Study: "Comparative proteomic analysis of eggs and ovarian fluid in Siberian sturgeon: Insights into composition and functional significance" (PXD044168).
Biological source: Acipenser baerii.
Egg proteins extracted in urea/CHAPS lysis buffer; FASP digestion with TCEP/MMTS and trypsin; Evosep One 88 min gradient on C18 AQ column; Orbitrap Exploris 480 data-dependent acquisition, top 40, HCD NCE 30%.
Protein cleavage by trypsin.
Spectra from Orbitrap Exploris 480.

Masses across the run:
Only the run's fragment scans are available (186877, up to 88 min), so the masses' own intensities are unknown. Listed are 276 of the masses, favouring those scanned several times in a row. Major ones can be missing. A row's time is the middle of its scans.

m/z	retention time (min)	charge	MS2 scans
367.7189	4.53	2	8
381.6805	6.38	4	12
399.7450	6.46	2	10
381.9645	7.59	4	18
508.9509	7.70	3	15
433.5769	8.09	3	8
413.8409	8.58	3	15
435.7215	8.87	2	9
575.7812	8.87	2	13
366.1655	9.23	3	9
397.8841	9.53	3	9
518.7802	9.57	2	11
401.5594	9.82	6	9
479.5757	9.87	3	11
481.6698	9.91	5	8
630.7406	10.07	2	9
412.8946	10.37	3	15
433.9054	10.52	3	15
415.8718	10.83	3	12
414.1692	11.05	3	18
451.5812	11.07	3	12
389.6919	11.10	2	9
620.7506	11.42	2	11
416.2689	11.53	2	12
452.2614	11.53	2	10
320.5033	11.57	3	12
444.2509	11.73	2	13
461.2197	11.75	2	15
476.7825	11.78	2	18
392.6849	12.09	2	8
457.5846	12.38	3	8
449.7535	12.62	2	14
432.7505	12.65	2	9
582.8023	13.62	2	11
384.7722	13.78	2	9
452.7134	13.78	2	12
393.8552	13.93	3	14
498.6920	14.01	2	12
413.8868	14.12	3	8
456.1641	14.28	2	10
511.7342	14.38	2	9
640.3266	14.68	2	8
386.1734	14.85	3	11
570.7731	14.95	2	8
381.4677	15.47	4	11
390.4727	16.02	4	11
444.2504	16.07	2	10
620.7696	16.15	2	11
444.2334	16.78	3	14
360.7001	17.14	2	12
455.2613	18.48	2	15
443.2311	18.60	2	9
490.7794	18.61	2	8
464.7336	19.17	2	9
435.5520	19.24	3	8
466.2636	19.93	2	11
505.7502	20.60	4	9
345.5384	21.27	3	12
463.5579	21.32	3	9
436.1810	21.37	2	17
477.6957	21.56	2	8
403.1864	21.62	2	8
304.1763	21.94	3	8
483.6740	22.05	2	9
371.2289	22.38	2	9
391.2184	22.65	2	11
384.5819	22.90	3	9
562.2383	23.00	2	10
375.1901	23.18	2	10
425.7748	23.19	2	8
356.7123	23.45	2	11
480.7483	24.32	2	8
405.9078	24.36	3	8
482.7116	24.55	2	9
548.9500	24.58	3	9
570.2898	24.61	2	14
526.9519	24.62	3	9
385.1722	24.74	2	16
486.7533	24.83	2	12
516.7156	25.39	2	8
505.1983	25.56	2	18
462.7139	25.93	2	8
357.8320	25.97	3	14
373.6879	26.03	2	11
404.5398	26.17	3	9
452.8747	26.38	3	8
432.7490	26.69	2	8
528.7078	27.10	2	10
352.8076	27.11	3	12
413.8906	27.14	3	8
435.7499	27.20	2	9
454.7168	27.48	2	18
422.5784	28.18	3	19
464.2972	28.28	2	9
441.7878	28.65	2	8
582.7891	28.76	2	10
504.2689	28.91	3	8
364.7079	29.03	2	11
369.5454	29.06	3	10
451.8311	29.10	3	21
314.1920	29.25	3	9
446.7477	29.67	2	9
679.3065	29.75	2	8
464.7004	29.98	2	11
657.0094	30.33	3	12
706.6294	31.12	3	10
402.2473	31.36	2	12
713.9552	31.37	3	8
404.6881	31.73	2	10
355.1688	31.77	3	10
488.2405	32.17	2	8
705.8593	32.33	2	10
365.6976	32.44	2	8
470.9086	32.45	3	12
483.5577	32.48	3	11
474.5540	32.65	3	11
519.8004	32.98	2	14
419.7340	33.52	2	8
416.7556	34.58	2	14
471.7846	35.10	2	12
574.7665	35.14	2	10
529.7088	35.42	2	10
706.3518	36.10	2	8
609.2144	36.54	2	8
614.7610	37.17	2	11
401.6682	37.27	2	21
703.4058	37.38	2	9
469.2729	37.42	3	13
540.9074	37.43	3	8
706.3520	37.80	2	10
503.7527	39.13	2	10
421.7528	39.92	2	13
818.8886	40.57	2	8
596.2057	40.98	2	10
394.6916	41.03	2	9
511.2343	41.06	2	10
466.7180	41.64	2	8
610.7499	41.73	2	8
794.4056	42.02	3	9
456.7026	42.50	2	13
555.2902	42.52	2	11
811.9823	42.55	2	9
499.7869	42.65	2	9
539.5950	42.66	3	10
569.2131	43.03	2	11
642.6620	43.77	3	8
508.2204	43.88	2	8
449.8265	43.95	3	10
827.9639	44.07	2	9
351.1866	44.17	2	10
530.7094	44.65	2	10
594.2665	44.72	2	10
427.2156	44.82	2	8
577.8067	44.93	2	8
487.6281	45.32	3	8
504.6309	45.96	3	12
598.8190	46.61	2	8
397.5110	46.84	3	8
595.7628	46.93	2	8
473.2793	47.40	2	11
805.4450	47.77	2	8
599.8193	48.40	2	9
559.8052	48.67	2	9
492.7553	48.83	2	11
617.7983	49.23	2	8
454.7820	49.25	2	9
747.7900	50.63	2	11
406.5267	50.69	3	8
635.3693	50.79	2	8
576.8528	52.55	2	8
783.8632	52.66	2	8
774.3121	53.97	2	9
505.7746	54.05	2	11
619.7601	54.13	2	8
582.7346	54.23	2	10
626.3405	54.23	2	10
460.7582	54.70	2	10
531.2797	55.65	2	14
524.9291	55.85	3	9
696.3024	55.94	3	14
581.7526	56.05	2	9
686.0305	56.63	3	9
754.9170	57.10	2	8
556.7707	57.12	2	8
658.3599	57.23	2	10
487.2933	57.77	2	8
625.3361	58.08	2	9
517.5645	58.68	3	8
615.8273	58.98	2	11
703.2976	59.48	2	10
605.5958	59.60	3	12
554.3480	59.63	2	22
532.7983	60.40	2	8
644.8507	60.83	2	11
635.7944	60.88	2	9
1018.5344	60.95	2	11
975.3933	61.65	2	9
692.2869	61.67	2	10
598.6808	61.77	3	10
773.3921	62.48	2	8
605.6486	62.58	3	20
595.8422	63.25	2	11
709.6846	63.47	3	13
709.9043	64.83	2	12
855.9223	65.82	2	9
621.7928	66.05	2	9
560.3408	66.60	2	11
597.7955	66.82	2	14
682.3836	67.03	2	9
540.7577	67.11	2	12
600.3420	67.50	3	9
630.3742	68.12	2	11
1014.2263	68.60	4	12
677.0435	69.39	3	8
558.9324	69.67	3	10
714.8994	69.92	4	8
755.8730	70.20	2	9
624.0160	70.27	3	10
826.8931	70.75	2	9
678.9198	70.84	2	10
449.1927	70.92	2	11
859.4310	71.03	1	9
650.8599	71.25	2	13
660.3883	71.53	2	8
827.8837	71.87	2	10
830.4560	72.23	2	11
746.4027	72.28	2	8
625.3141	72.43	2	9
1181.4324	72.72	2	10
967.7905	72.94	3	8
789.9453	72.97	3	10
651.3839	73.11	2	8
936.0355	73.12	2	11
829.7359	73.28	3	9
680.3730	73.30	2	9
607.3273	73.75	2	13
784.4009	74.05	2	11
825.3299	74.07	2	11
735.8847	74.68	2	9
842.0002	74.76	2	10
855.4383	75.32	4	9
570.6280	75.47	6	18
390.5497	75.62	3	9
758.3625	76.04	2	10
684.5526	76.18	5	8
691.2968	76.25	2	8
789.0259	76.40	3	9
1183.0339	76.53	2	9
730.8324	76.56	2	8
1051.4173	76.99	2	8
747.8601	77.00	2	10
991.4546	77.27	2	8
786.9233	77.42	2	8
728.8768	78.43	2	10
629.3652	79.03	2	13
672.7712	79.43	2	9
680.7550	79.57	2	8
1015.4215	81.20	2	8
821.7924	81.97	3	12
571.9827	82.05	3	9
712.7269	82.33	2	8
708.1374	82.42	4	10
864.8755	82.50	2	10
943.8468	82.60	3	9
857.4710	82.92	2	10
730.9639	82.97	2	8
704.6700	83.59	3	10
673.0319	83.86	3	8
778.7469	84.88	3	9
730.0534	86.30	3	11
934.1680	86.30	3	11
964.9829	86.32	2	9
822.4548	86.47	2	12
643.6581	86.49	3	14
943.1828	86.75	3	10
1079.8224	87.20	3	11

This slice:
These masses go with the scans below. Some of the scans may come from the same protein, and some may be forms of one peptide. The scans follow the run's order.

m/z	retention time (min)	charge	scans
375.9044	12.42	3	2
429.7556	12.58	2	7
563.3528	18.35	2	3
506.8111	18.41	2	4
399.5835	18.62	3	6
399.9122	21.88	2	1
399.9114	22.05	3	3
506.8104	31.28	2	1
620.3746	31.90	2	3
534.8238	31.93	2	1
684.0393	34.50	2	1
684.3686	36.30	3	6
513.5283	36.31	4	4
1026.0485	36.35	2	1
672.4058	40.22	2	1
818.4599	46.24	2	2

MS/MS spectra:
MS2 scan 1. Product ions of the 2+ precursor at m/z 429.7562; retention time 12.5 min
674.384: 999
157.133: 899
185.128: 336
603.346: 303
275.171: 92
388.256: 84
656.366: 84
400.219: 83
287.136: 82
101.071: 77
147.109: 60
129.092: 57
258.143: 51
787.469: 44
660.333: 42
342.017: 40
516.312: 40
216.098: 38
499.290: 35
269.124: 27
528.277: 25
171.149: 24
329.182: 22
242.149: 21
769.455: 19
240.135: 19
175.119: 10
Peak assignments:
mz,ion
101.071,Q immonium
157.133,a2
185.128,b2
216.098,int SQ
242.149,int QL
258.143,y2-NH3
269.124,int ASQ-H2O
275.171,y2
287.136,int ASQ
329.182,y6-NH3 2+
388.256,y3
400.219,int LASQ
499.290,y4-NH3
516.312,y4
603.346,y5
656.366,y6-H2O
674.384,y6
769.455,y7-H2O
787.469,y7
Candidates:
- ALASQLQK: very high, 99%

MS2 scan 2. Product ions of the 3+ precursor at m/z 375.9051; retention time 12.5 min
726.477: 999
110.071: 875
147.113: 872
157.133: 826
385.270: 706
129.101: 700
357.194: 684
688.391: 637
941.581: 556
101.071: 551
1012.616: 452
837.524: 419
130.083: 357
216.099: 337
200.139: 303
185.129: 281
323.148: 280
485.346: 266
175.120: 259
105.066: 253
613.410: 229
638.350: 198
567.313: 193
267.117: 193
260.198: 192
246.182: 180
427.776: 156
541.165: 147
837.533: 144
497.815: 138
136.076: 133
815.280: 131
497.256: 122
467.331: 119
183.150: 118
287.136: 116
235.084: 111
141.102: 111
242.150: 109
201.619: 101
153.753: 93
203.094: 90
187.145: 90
Peak assignments:
mz,ion
101.071,Q immonium
129.101,y1-H2O
147.113,y1
157.133,a2
185.129,b2
260.198,y2
287.136,int ASQ
427.776,y7 2+
467.331,y4-H2O
485.346,y4
613.410,y5
837.524,y7-NH3
941.581,y8
1012.616,y9
Candidates:
- LASQLQKPIK: very high, 99%

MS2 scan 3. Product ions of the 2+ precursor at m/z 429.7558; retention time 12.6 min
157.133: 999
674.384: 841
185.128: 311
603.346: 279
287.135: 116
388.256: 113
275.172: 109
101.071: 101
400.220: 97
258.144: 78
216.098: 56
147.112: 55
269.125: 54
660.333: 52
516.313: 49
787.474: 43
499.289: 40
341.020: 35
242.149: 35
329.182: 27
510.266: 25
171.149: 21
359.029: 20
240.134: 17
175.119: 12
Same precursor as scan 1 and at about the same time. Shared peaks include scan 1's b2, y2, y3, y4, y5, y6 and y7.
Peak assignments:
mz,ion
101.071,Q immonium
147.112,y1
157.133,a2
185.128,b2
216.098,int SQ
242.149,int QL
258.144,y2-NH3
269.125,int ASQ-H2O
275.172,y2
287.135,int ASQ
329.182,y6-NH3 2+
388.256,y3
400.220,int LASQ
499.289,y4-NH3
516.313,y4
603.346,y5
674.384,y6
787.474,y7
Candidates:
- ALASQLQK: very high, 99%

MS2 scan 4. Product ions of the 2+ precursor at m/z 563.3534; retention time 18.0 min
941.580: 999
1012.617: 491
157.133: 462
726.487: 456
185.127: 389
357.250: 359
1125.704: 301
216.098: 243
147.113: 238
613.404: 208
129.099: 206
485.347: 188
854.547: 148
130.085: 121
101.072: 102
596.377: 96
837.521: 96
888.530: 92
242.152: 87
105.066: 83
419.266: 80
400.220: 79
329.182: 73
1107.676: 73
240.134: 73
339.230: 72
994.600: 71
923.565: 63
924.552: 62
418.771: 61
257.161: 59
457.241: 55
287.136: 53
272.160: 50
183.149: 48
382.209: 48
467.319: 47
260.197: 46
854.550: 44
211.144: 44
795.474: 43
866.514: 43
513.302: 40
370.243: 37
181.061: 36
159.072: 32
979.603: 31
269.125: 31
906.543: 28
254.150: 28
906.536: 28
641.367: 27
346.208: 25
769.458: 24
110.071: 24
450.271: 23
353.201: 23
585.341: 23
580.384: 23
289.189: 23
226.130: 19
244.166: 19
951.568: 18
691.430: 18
The same neutral mass as scan 2, at another charge, but 5 min later. The peaks in common include scan 2's b2, y1, y2, y4, y5, y8 and y9.
Peak assignments:
mz,ion
101.072,Q immonium
130.085,y1-NH3
147.113,y1
157.133,a2
183.149,int PI-CO
185.127,b2
211.144,int PI
216.098,int SQ
242.152,int QL
244.166,a3
254.150,b3-H2O
257.161,int QK
260.197,y2
269.125,int ASQ-H2O
272.160,b3
287.136,int ASQ
329.182,int SQL
357.250,y3
370.243,int LQK
382.209,b4-H2O
400.220,b4
419.266,y7-NH3 2+
457.241,int SQLQ
485.347,y4
513.302,b5
596.377,y5-NH3
613.404,y5
641.367,b6
726.487,y6
769.458,b7
837.521,y7-NH3
854.547,y7
866.514,b8
923.565,y8-H2O
924.552,y8-NH3
941.580,y8
979.603,b9
994.600,y9-H2O
1012.617,y9
1125.704,precursor
Candidates:
- LASQLQKPIK: very high, 99%

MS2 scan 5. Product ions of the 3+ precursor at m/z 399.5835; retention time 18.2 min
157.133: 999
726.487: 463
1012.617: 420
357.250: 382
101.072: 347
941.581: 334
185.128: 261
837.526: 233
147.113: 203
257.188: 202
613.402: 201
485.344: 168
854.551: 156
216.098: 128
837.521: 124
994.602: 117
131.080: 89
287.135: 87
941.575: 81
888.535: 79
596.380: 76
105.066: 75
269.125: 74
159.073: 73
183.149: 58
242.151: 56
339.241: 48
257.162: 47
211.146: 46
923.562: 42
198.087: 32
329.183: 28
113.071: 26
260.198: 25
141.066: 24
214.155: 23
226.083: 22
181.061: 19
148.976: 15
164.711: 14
Compared with scan 2, this peptide measures about 71.04 Da heavier. Shared peaks include scan 2's y1, y2, y4, y5, y8 and y9.
Peak assignments:
mz,ion
101.072,Q immonium
147.113,y1
157.133,a2
183.149,int PI-CO
185.128,b2
198.087,int SQ-H2O
211.146,int PI
214.155,int QL-CO
216.098,int SQ
242.151,int QL
257.162,int QK
260.198,y2
269.125,int ASQ-H2O
287.135,int ASQ
329.183,int SQL
339.241,y3-H2O
357.250,y3
485.344,y4
596.380,y5-NH3
613.402,y5
726.487,y6
837.521,y7-NH3
854.551,y7
923.562,y8-H2O
941.581,y8
994.602,y9-H2O
1012.617,y9
Candidates:
- ALASQLQKPIK: very high, 99%

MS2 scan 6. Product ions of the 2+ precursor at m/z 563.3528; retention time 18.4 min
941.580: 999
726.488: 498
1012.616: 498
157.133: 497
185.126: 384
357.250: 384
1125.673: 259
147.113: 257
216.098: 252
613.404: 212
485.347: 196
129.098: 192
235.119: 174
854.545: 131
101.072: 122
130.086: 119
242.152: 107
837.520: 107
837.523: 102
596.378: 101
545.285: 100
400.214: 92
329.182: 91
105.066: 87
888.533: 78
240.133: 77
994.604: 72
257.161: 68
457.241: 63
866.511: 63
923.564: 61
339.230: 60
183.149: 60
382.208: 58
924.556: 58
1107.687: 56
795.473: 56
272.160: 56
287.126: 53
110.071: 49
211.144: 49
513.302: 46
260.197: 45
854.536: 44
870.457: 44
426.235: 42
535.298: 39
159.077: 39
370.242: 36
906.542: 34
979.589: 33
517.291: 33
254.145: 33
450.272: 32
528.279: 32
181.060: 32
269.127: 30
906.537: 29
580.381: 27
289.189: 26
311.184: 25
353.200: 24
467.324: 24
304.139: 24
Same precursor as scan 4 and at about the same time. Shared peaks include that scan's y2, y3, y4, y5, y6, y7, y8 and y9.
Peak assignments:
mz,ion
101.072,Q immonium
130.086,y1-NH3
147.113,y1
157.133,a2
159.077,int AS
183.149,int PI-CO
185.126,b2
211.144,int PI
216.098,int SQ
242.152,int QL
257.161,int QK
260.197,y2
272.160,b3
329.182,int SQL
357.250,y3
370.242,int LQK
382.208,b4-H2O
400.214,b4
457.241,int SQLQ
485.347,y4
513.302,b5
596.378,y5-NH3
613.404,y5
726.488,y6
837.520,y7-NH3
854.545,y7
866.511,b8
923.564,y8-H2O
924.556,y8-NH3
941.580,y8
979.589,b9
994.604,y9-H2O
1012.616,y9
Candidates:
- LASQLQKPIK: very high, 99%

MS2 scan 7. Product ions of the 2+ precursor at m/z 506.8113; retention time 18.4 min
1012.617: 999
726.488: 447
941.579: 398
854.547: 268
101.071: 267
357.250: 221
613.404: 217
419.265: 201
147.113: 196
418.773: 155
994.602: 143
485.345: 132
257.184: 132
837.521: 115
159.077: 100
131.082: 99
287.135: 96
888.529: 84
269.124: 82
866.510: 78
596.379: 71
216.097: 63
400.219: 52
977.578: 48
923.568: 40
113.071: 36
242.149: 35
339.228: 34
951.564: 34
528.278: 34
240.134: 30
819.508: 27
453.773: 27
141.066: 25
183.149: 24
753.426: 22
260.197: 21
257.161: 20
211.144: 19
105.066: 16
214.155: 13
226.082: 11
Against scan 6, the neutral mass is about 113.08 Da lighter. The peaks in common include that scan's y1, y2, y3, y4, y5, y6, y7 and y8. Moved by the same mass: scan 6's b3 to 159.077 (b2 here), b4 to 287.135 (b3 here), b5 to 400.219 (b4 here), b8 to 753.426 (b7 here), b9 to 866.510 (b8 here).
Peak assignments:
mz,ion
101.071,Q immonium
131.082,a2
141.066,b2-H2O
147.113,y1
159.077,b2
183.149,int PI-CO
211.144,int PI
214.155,int QL-CO
216.097,int SQ
242.149,int QL
257.161,int QK
260.197,y2
269.124,b3-H2O
287.135,b3
357.250,y3
400.219,b4
419.265,y7-NH3 2+
485.345,y4
528.278,b5
596.379,y5-NH3
613.404,y5
726.488,y6
753.426,b7
837.521,y7-NH3
854.547,y7
866.510,b8
923.568,y8-H2O
941.579,y8
1012.617,precursor
Candidates:
- ASQLQKPIK: very high, 99%

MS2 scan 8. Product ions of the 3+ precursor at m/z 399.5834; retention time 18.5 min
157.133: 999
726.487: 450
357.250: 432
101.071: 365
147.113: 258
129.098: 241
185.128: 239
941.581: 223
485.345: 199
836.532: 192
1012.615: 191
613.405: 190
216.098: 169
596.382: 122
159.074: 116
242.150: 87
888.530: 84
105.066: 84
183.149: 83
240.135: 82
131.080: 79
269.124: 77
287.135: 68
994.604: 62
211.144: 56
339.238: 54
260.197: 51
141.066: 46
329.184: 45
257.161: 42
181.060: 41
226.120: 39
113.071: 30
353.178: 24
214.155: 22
The same precursor as scan 5 and at about the same time. The peaks in common include scan 5's y1, y2, y3, y4, y5, y6, y8 and y9.
Peak assignments:
mz,ion
101.071,Q immonium
147.113,y1
157.133,a2
183.149,int PI-CO
185.128,b2
211.144,int PI
214.155,int QL-CO
216.098,int SQ
242.150,int QL
257.161,int QK
260.197,y2
269.124,int ASQ-H2O
287.135,int ASQ
329.184,int SQL
339.238,y3-H2O
357.250,y3
485.345,y4
596.382,y5-NH3
613.405,y5
726.487,y6
941.581,y8
994.604,y9-H2O
1012.615,y9
Candidates:
- ALASQLQKPIK: very high, 99%

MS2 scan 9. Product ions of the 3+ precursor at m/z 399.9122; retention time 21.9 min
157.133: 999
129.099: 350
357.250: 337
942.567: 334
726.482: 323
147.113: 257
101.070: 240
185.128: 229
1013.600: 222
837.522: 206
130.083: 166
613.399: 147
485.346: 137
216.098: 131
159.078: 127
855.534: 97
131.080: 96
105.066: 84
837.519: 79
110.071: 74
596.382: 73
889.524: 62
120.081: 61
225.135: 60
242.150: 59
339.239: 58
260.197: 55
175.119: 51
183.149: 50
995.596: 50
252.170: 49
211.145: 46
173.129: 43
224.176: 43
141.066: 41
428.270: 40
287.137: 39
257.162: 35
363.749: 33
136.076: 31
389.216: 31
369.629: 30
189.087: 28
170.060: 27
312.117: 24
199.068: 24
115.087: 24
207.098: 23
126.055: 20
Relative to scan 5, this peptide measures about 0.99 Da heavier. The peaks in common include that scan's b2, y1, y2, y3, y4, y5 and y6. Moved by the same mass: scan 5's y7 to 855.534, y8 to 942.567, y9 to 1013.600.
Peak assignments:
mz,ion
101.070,Q immonium
131.080,int AS-CO
141.066,int AS-H2O
147.113,y1
157.133,a2
159.078,int AS
183.149,int PI-CO
185.128,b2
211.145,int PI
242.150,int LQ
257.162,int QK
260.197,y2
339.239,y3-H2O
357.250,y3
363.749,y6 2+
428.270,y7 2+
485.346,y4
596.382,y5-NH3
613.399,y5
726.482,y6
855.534,y7
942.567,y8
995.596,y9-H2O
1013.600,y9
Candidates:
- ALASQ(deam)LQKPIK: very high, 99%

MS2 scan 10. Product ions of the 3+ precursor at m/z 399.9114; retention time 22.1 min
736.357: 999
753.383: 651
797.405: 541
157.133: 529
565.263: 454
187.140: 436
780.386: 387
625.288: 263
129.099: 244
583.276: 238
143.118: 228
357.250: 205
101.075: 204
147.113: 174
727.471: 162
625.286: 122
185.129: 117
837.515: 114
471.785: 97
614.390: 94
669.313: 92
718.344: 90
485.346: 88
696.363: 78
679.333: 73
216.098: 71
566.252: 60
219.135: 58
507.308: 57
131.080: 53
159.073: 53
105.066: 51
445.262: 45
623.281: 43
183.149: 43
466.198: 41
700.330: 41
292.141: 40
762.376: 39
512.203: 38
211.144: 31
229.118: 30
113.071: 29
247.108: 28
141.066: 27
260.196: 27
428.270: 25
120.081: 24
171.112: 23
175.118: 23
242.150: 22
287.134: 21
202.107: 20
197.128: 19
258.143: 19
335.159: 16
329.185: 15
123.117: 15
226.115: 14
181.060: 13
Same precursor as scan 9 and at about the same time. A modification may sit on another residue here, which would move the fragments between the two sites. Shared peaks include scan 9's b2, y1, y2, y3, y4 and y7 2+.
Peak assignments:
mz,ion
147.113,y1
157.133,a2
185.129,b2
260.196,y2
287.134,int ASQ
357.250,y3
428.270,y7 2+
471.785,y8 2+
485.346,y4
507.308,y9 2+
614.390,y5
696.363,b7-NH3
727.471,y6
Candidates:
- ALASQLQ(deam)KPIK: very high, 99%

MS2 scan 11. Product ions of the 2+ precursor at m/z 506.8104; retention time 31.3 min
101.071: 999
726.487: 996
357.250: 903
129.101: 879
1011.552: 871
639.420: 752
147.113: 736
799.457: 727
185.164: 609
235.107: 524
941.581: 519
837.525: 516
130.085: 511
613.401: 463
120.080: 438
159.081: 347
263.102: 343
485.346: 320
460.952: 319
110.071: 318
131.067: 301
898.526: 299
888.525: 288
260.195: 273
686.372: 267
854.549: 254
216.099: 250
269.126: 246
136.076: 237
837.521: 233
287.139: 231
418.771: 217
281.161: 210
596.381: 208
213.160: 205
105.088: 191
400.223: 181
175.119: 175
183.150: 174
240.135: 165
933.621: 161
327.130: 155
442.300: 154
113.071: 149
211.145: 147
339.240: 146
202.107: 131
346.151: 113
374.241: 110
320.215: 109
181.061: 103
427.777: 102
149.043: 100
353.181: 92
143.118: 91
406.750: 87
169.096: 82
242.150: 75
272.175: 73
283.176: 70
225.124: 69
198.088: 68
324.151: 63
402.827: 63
Same precursor as scan 7, but 13 min later. Shared peaks include scan 7's y1, y2, y3, y4, y5, y6, y7 and y8.
Peak assignments:
mz,ion
101.071,Q immonium
129.101,y1-H2O
130.085,y1-NH3
147.113,y1
260.195,y2
269.126,b3-H2O
287.139,b3
339.240,y3-H2O
357.250,y3
400.223,b4
427.777,y7 2+
485.346,y4
596.381,y5-NH3
613.401,y5
726.487,y6
837.521,y7-NH3
854.549,y7
941.581,y8
Candidates:
- ASQLQKPIK: very high, 99%

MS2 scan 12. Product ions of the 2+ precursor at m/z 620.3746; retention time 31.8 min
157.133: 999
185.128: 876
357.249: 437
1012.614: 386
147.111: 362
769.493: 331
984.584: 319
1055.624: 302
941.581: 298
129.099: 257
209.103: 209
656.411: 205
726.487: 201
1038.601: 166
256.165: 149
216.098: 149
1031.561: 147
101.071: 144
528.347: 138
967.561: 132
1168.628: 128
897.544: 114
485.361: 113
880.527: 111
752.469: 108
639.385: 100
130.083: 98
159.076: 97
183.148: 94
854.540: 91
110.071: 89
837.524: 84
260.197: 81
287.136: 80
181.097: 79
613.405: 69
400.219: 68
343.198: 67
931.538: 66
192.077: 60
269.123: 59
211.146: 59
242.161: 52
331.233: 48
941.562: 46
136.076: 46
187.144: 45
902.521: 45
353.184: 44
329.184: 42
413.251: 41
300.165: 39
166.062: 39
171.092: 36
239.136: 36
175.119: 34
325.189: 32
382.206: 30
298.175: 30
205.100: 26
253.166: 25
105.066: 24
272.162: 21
Against scan 5, the neutral mass is about 43.01 Da heavier. Shared peaks include scan 5's b2, y1, y2 and y3. Shifted by that mass: scan 5's y4 to 528.347, y5 to 656.411, y6 to 769.493, y7 to 897.544, y8 to 984.584.
Peak assignments:
mz,ion
101.071,Q immonium
147.111,y1
157.133,a2
159.076,int AS
183.148,int PI-CO
185.128,b2
211.146,int PI
216.098,int SQ
256.165,b3
260.197,y2
269.123,int ASQ-H2O
272.162,int LAS
287.136,int ASQ
300.165,int QK(carb)
325.189,b4-H2O
329.184,int SQL
343.198,b4
357.249,y3
400.219,int LASQ
413.251,int LQK(carb)
528.347,y4
639.385,y5-NH3
656.411,y5
752.469,y6-NH3
769.493,y6
880.527,y7-NH3
897.544,y7
967.561,y8-NH3
984.584,y8
1038.601,y9-NH3
1055.624,y9
Candidates:
- ALASQLQK(carb)PIK: high, 90%

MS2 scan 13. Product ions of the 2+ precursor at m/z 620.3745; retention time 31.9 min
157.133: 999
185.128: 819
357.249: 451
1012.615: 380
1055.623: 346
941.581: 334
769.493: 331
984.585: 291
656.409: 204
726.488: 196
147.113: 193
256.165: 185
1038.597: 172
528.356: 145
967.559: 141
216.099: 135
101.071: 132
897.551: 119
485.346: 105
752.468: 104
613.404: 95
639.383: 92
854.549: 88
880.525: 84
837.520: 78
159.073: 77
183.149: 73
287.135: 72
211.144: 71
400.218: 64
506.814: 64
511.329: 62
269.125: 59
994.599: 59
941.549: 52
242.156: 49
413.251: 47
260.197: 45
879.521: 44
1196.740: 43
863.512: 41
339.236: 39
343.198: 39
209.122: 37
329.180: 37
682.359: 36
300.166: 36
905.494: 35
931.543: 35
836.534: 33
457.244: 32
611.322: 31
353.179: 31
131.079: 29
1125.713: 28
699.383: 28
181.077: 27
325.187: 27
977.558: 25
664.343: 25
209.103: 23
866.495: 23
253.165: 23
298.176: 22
The same precursor as scan 12 and at about the same time. Shared peaks include that scan's y2, y3, y4, y5, y6, y7, y8 and y9.
Peak assignments:
mz,ion
101.071,Q immonium
147.113,y1
157.133,a2
183.149,int PI-CO
185.128,b2
211.144,int PI
216.099,int SQ
256.165,b3
260.197,y2
269.125,int ASQ-H2O
287.135,int ASQ
300.166,int QK(carb)
325.187,b4-H2O
329.180,int SQL
343.198,b4
357.249,y3
400.218,int LASQ
413.251,int LQK(carb)
457.244,int SQLQ
511.329,y4-NH3
528.356,y4
639.383,y5-NH3
656.409,y5
752.468,y6-NH3
769.493,y6
880.525,y7-NH3
897.551,y7
967.559,y8-NH3
984.585,y8
1038.597,y9-NH3
1055.623,y9
Candidates:
- ALASQLQK(carb)PIK: high, 90%

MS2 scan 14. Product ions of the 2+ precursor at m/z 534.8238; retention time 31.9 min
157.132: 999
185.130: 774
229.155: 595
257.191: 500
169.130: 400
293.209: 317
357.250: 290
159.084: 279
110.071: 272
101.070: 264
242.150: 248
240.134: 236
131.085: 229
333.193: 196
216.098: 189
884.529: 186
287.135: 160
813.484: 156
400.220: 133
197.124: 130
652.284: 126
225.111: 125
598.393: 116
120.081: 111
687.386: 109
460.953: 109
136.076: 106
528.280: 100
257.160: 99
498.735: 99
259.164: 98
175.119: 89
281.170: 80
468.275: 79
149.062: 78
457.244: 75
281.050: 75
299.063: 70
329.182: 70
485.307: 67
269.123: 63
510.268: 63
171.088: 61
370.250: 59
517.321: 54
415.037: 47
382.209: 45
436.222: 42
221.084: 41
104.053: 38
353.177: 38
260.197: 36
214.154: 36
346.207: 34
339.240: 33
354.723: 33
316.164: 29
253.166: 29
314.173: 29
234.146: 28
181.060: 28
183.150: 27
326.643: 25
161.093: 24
Relative to scan 8, this peptide measures about 128.10 Da lighter. The peaks in common include scan 8's b2. Shifted by that mass: scan 8's y3 to 229.155 (y2 here), y4 to 357.250 (y3 here), y5 to 485.307 (y4 here), y6 to 598.393 (y5 here), y8 to 813.484 (y7 here).
Peak assignments:
mz,ion
101.070,Q immonium
157.132,a2
185.130,b2
229.155,y2
269.123,int ASQ-H2O
287.135,int ASQ
329.182,int SQL
339.240,y3-H2O
357.250,y3
400.220,int LASQ
457.244,int SQLQ
485.307,y4
598.393,y5
813.484,y7
884.529,y8
Candidates:
- ALASQLQKPI: very high, 99%

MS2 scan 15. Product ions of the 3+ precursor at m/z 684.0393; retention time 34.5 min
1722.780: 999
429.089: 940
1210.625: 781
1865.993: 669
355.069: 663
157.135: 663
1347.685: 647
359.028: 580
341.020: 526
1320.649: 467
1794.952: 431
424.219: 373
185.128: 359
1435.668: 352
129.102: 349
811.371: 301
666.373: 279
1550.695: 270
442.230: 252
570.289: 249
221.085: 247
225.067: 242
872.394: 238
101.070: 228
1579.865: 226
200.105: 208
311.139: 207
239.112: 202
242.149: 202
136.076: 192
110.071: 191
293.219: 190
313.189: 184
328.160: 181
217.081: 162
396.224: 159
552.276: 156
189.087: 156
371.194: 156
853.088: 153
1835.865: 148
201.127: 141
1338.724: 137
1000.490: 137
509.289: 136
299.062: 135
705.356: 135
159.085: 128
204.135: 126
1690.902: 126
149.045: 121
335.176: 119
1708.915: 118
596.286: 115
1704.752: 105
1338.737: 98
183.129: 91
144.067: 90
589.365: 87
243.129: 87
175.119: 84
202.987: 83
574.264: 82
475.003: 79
Compared with scan 5, the neutral mass is about 853.37 Da heavier. The peaks in common include that scan's b2. Moved by the same mass: that scan's y1 to 1000.490 (y8 here), y3 to 1210.625 (y10 here), y4 to 1338.724 (y11 here), y6 to 1579.865 (y13 here), y8 to 1794.952 (y15 here).
Peak assignments:
mz,ion
101.070,Q immonium
136.076,Y immonium
157.135,a2
175.119,y1
185.128,b2
596.286,y5
872.394,y7
1000.490,y8
1210.625,y10
1338.724,y11
1579.865,y13
1690.902,y14-NH3
1794.952,y15
1865.993,y16
Candidates:
- ALASQLQKPIKFEYSNGR: very high, 99%

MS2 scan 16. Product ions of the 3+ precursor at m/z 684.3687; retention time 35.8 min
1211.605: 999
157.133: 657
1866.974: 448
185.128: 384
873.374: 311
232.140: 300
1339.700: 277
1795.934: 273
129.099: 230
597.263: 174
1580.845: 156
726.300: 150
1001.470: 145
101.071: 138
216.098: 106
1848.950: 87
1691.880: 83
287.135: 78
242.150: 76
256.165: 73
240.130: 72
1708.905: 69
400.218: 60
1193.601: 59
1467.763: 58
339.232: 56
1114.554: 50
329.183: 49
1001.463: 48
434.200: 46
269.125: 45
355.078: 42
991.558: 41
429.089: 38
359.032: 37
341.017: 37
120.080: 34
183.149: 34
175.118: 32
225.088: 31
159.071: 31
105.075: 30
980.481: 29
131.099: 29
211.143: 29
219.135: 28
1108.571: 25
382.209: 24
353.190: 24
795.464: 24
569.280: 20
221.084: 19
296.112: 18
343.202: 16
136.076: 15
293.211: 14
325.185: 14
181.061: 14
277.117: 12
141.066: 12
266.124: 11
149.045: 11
Compared with scan 15, the neutral mass is about 0.99 Da heavier. Recurring here: that scan's b2 and y1. Shifted by that mass: that scan's y5 to 597.263, y7 to 873.374, y8 to 1001.470, y10 to 1211.605, y11 to 1339.700.
Peak assignments:
mz,ion
101.071,Q immonium
120.080,F immonium
136.076,Y immonium
157.133,a2
175.118,y1
183.149,int PI-CO
185.128,b2
211.143,int PI
216.098,int SQ
232.140,y2
242.150,int QL
256.165,b3
269.125,int ASQ-H2O
277.117,int FE
287.135,int ASQ
325.185,b4-H2O
329.183,int SQL
343.202,b4
400.218,int LASQ
434.200,y4
597.263,y5
726.300,y6
873.374,y7
1001.470,y8
1114.554,y9
1193.601,y10-H2O
1211.605,y10
1339.700,y11
1467.763,y12
1580.845,y13
1691.880,y14-NH3
1708.905,y14
1795.934,y15
1848.950,y16-H2O
1866.974,y16
Candidates:
- ALASQLQKPIKFEYSN(deam)GR: very high, 98%

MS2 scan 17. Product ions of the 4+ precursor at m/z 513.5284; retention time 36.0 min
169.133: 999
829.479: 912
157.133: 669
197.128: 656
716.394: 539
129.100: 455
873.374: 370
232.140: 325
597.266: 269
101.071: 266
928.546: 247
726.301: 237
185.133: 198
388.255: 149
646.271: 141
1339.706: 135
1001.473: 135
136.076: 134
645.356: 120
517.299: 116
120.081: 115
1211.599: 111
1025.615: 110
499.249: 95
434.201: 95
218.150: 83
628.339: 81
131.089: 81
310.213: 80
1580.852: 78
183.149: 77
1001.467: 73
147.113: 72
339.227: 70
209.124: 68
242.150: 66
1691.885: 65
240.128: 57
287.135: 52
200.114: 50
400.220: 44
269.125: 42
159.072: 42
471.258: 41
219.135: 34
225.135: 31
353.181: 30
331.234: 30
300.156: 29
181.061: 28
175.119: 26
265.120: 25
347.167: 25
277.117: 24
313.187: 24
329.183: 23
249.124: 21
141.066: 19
The same neutral mass as scan 16, in a different charge state and at about the same time. Recurring here: scan 16's y4, y5, y6, y7, y8, y10, y11 and y13.
Peak assignments:
mz,ion
101.071,Q immonium
120.081,F immonium
136.076,Y immonium
157.133,a2
175.119,y1
232.140,y2
269.125,int ASQ-H2O
287.135,int ASQ
329.183,int SQL
347.167,y3
400.220,int LASQ
434.201,y4
471.258,b5
517.299,b10-NH3 2+
597.266,y5
726.301,y6
873.374,y7
1001.467,y8
1211.599,y10
1339.706,y11
1580.852,y13
1691.885,y14-NH3
Candidates:
- ALASQLQKPIKFEYSN(deam)GR: very high, 99%

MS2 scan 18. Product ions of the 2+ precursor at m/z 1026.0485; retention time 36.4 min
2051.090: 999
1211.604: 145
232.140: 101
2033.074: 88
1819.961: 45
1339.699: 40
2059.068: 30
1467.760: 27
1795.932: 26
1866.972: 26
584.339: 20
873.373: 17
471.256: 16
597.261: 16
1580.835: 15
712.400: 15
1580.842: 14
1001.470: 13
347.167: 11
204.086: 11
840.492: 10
Same neutral mass as scan 16, at another charge. Shared peaks include that scan's y7, y8, y10, y11, y12, y13, y15 and y16.
Peak assignments:
mz,ion
232.140,y2
347.167,y3
471.256,b5
584.339,b6
597.261,y5
712.400,b7
840.492,b8
873.373,y7
1001.470,y8
1211.604,y10
1339.699,y11
1467.760,y12
1580.842,y13
1795.932,y15
1819.961,b16
1866.972,y16
2051.090,precursor
Candidates:
- ALASQLQKPIKFEYSN(deam)GR: very high, 99%

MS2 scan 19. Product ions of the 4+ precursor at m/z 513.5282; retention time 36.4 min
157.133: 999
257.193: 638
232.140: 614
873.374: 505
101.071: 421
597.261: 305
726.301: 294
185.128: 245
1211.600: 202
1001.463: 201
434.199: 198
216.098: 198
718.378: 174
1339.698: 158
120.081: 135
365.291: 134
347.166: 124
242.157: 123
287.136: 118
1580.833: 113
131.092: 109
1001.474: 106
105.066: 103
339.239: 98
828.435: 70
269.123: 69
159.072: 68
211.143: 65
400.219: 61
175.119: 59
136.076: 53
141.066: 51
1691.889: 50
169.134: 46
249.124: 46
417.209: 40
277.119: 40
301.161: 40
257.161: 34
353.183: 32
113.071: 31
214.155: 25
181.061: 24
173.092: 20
Same neutral mass as scan 16, at another charge. Shared peaks include scan 16's y4, y5, y6, y7, y8, y10, y11 and y13.
Peak assignments:
mz,ion
101.071,Q immonium
120.081,F immonium
136.076,Y immonium
157.133,a2
175.119,y1
185.128,b2
211.143,int PI
216.098,int SQ
232.140,y2
249.124,int FE-CO
257.161,int QK
269.123,int ASQ-H2O
277.119,int FE
287.136,int ASQ
339.239,int KPI
347.166,y3
400.219,int LASQ
434.199,y4
597.261,y5
726.301,y6
873.374,y7
1001.474,y8
1211.600,y10
1339.698,y11
1580.833,y13
1691.889,y14-NH3
Candidates:
- ALASQLQKPIKFEYSN(deam)GR: very high, 99%

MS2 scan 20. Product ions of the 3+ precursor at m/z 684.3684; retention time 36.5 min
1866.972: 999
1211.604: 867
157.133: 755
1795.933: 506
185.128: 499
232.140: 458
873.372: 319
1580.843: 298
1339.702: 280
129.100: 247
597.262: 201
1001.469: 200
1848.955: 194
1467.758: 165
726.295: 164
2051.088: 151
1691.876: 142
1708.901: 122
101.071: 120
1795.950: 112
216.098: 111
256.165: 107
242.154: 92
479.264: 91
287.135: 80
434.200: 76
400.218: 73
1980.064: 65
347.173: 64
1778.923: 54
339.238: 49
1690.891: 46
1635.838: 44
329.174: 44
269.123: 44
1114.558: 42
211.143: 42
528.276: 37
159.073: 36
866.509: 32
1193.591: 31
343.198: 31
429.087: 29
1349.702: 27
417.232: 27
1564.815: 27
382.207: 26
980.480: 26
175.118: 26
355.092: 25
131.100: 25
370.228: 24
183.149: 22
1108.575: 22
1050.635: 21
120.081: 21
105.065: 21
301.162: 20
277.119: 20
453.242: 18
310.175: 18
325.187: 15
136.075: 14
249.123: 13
Same neutral mass as scan 19, in a different charge state and at about the same time. Recurring here: scan 19's y2, y4, y5, y7, y8, y10, y11 and y13.
Peak assignments:
mz,ion
101.071,Q immonium
120.081,F immonium
136.075,Y immonium
157.133,a2
175.118,y1
183.149,int PI-CO
185.128,b2
211.143,int PI
216.098,int SQ
232.140,y2
249.123,int FE-CO
256.165,b3
269.123,int ASQ-H2O
277.119,int FE
287.135,int ASQ
325.187,b4-H2O
339.238,int KPI
343.198,b4
400.218,int LASQ
434.200,y4
453.242,b5-H2O
597.262,y5
873.372,y7
1001.469,y8
1050.635,b10
1114.558,y9
1193.591,y10-H2O
1211.604,y10
1339.702,y11
1467.758,y12
1580.843,y13
1690.891,y14-H2O
1691.876,y14-NH3
1708.901,y14
1795.933,y15
1848.955,y16-H2O
1866.972,y16
1980.064,y17
2051.088,precursor
Candidates:
- ALASQLQKPIKFEYSN(deam)GR: very high, 99%

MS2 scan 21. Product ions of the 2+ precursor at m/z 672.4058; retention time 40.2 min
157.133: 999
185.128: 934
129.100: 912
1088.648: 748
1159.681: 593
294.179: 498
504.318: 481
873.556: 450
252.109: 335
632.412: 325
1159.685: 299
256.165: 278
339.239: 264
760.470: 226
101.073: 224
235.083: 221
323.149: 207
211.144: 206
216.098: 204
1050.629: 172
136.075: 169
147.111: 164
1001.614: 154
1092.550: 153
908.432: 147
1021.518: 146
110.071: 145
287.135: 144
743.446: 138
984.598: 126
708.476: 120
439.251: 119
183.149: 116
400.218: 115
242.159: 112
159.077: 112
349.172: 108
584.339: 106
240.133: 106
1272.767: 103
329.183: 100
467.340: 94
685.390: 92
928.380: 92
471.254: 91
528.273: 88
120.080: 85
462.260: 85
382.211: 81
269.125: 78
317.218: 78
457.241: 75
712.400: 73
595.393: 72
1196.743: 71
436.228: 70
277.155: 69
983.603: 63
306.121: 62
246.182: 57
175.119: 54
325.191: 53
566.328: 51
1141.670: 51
Against scan 5, this peptide measures about 147.07 Da heavier. Shared peaks include scan 5's b2. Moved by the same mass: that scan's y1 to 294.179 (y2 here), y3 to 504.318 (y4 here), y4 to 632.412 (y5 here), y5 to 760.470 (y6 here), y6 to 873.556 (y7 here).
Peak assignments:
mz,ion
120.080,F immonium
157.133,a2
159.077,int AS
183.149,int PI-CO
185.128,b2
211.144,int PI
216.098,int SQ
256.165,b3
269.125,int ASQ-H2O
277.155,y2-NH3
287.135,int ASQ
294.179,y2
329.183,int SQL
339.239,int KPI
400.218,int LASQ
457.241,int SQLQ
471.254,b5
504.318,y4
566.328,b6-H2O
584.339,b6
632.412,y5
712.400,b7
743.446,y6-NH3
760.470,y6
873.556,y7
1001.614,y8
1050.629,b10
1088.648,y9
1141.670,y10-H2O
1159.685,y10
1272.767,y11
Candidates:
- ALASQLQKPIKF: very high, 99%

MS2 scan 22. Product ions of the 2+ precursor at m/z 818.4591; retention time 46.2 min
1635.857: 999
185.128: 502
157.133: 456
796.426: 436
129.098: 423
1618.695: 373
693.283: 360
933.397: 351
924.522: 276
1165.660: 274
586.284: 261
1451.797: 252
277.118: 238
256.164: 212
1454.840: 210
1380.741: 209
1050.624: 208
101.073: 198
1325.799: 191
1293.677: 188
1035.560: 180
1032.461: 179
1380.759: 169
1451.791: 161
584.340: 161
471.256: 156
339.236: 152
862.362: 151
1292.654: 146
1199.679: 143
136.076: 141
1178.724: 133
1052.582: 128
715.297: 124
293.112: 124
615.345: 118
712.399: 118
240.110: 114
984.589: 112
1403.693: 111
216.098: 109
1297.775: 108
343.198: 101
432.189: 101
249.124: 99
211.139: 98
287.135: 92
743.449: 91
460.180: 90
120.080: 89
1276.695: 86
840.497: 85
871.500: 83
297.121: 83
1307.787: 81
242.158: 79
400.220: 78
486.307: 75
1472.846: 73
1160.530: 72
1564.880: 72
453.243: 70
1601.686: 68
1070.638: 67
Against scan 21, the neutral mass is about 292.11 Da heavier. Recurring here: that scan's b2, b3, b5, b6, b7 and b10. Shifted by that mass: that scan's y2 to 586.284 (y4 here), y4 to 796.426 (y6 here), y5 to 924.522 (y7 here), y6 to 1052.582 (y8 here), y7 to 1165.660 (y9 here).
Peak assignments:
mz,ion
120.080,F immonium
136.076,Y immonium
157.133,a2
185.128,b2
216.098,int SQ
249.124,int FE-CO
256.164,b3
277.118,int FE
287.135,int ASQ
293.112,y2-H2O
343.198,b4
400.220,int LASQ
453.243,b5-H2O
471.256,b5
486.307,int PIKF
584.340,b6
586.284,y4
712.399,b7
796.426,y6
840.497,b8
924.522,y7
1035.560,y8-NH3
1050.624,b10
1052.582,y8
1165.660,y9
1178.724,b11
1276.695,y10-NH3
1307.787,b12-H2O
1325.799,b12
1380.759,y11
1451.791,y12
1454.840,b13
1564.880,y13
Candidates:
- ALASQLQKPIKFEY: very high, 99%

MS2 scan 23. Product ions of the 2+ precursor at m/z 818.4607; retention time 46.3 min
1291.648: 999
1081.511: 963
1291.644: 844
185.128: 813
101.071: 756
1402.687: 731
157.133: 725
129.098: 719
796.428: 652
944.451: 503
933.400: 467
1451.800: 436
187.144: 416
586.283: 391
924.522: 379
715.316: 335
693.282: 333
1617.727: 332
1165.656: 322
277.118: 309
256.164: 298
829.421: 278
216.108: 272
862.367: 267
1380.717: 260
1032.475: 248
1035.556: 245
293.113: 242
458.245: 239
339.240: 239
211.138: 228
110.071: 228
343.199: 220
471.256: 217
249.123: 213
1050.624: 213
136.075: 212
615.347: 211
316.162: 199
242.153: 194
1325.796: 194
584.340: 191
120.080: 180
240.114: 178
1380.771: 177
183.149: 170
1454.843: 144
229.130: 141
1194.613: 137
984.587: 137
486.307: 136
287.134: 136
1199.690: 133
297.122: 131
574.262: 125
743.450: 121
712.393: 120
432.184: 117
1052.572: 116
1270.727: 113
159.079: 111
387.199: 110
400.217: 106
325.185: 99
The same precursor as scan 22 and at about the same time. Shared peaks include that scan's b13, y4, y6, y7, y8, y9, y11 and y12.
Peak assignments:
mz,ion
101.071,Q immonium
120.080,F immonium
136.075,Y immonium
157.133,a2
185.128,b2
256.164,b3
287.134,int ASQ
293.113,y2-H2O
325.185,b4-H2O
339.240,int KPI
343.199,b4
400.217,int LASQ
471.256,b5
486.307,int PIKF
584.340,b6
586.283,y4
615.347,int PIKFE
712.393,b7
796.428,y6
924.522,y7
1035.556,y8-NH3
1050.624,b10
1052.572,y8
1165.656,y9
1325.796,b12
1380.771,y11
1451.800,y12
1454.843,b13
Candidates:
- ALASQLQKPIKFEY: very high, 99%

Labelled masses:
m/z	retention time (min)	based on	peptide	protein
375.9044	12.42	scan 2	LASQLQKPIK	Vitellogenin-like (A0AAD8G1Q3)
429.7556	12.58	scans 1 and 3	ALASQLQK	Vitellogenin-like (A0AAD8G1Q3)
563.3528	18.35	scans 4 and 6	LASQLQKPIK	Vitellogenin-like (A0AAD8G1Q3)
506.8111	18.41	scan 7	ASQLQKPIK	Vitellogenin-like (A0AAD8G1Q3)
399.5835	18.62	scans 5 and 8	ALASQLQKPIK	Vitellogenin-like (A0AAD8G1Q3)
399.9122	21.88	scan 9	ALASQ(deam)LQKPIK	Vitellogenin-like (A0AAD8G1Q3)
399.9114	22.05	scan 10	ALASQLQ(deam)KPIK	Vitellogenin-like (A0AAD8G1Q3)
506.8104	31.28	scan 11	ASQLQKPIK	Vitellogenin-like (A0AAD8G1Q3)
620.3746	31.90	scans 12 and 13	ALASQLQK(carb)PIK	Vitellogenin-like (A0AAD8G1Q3)
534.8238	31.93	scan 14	ALASQLQKPI	Vitellogenin-like (A0AAD8G1Q3)
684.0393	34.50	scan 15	ALASQLQKPIKFEYSNGR	Vitellogenin-like (A0AAD8G1Q3)
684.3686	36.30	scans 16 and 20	ALASQLQKPIKFEYSN(deam)GR	Vitellogenin-like (A0AAD8G1Q3)
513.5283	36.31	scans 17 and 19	ALASQLQKPIKFEYSN(deam)GR	Vitellogenin-like (A0AAD8G1Q3)
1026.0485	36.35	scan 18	ALASQLQKPIKFEYSN(deam)GR	Vitellogenin-like (A0AAD8G1Q3)
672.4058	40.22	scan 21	ALASQLQKPIKF	Vitellogenin-like (A0AAD8G1Q3)
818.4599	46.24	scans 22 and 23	ALASQLQKPIKFEY	Vitellogenin-like (A0AAD8G1Q3)

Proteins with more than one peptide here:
- Scans 1, 2, 3, 4, 5, 6, 7, 8, 9, 10, 11, 12, 13, 14, 15, 16, 17, 18, 19, 20, 21, 22 and 23: 8 peptides of Vitellogenin-like (AOXY_G13922, A0AAD8G1Q3, Acipenser oxyrinchus). These scans cover residues 98-115 of its 1749 residues.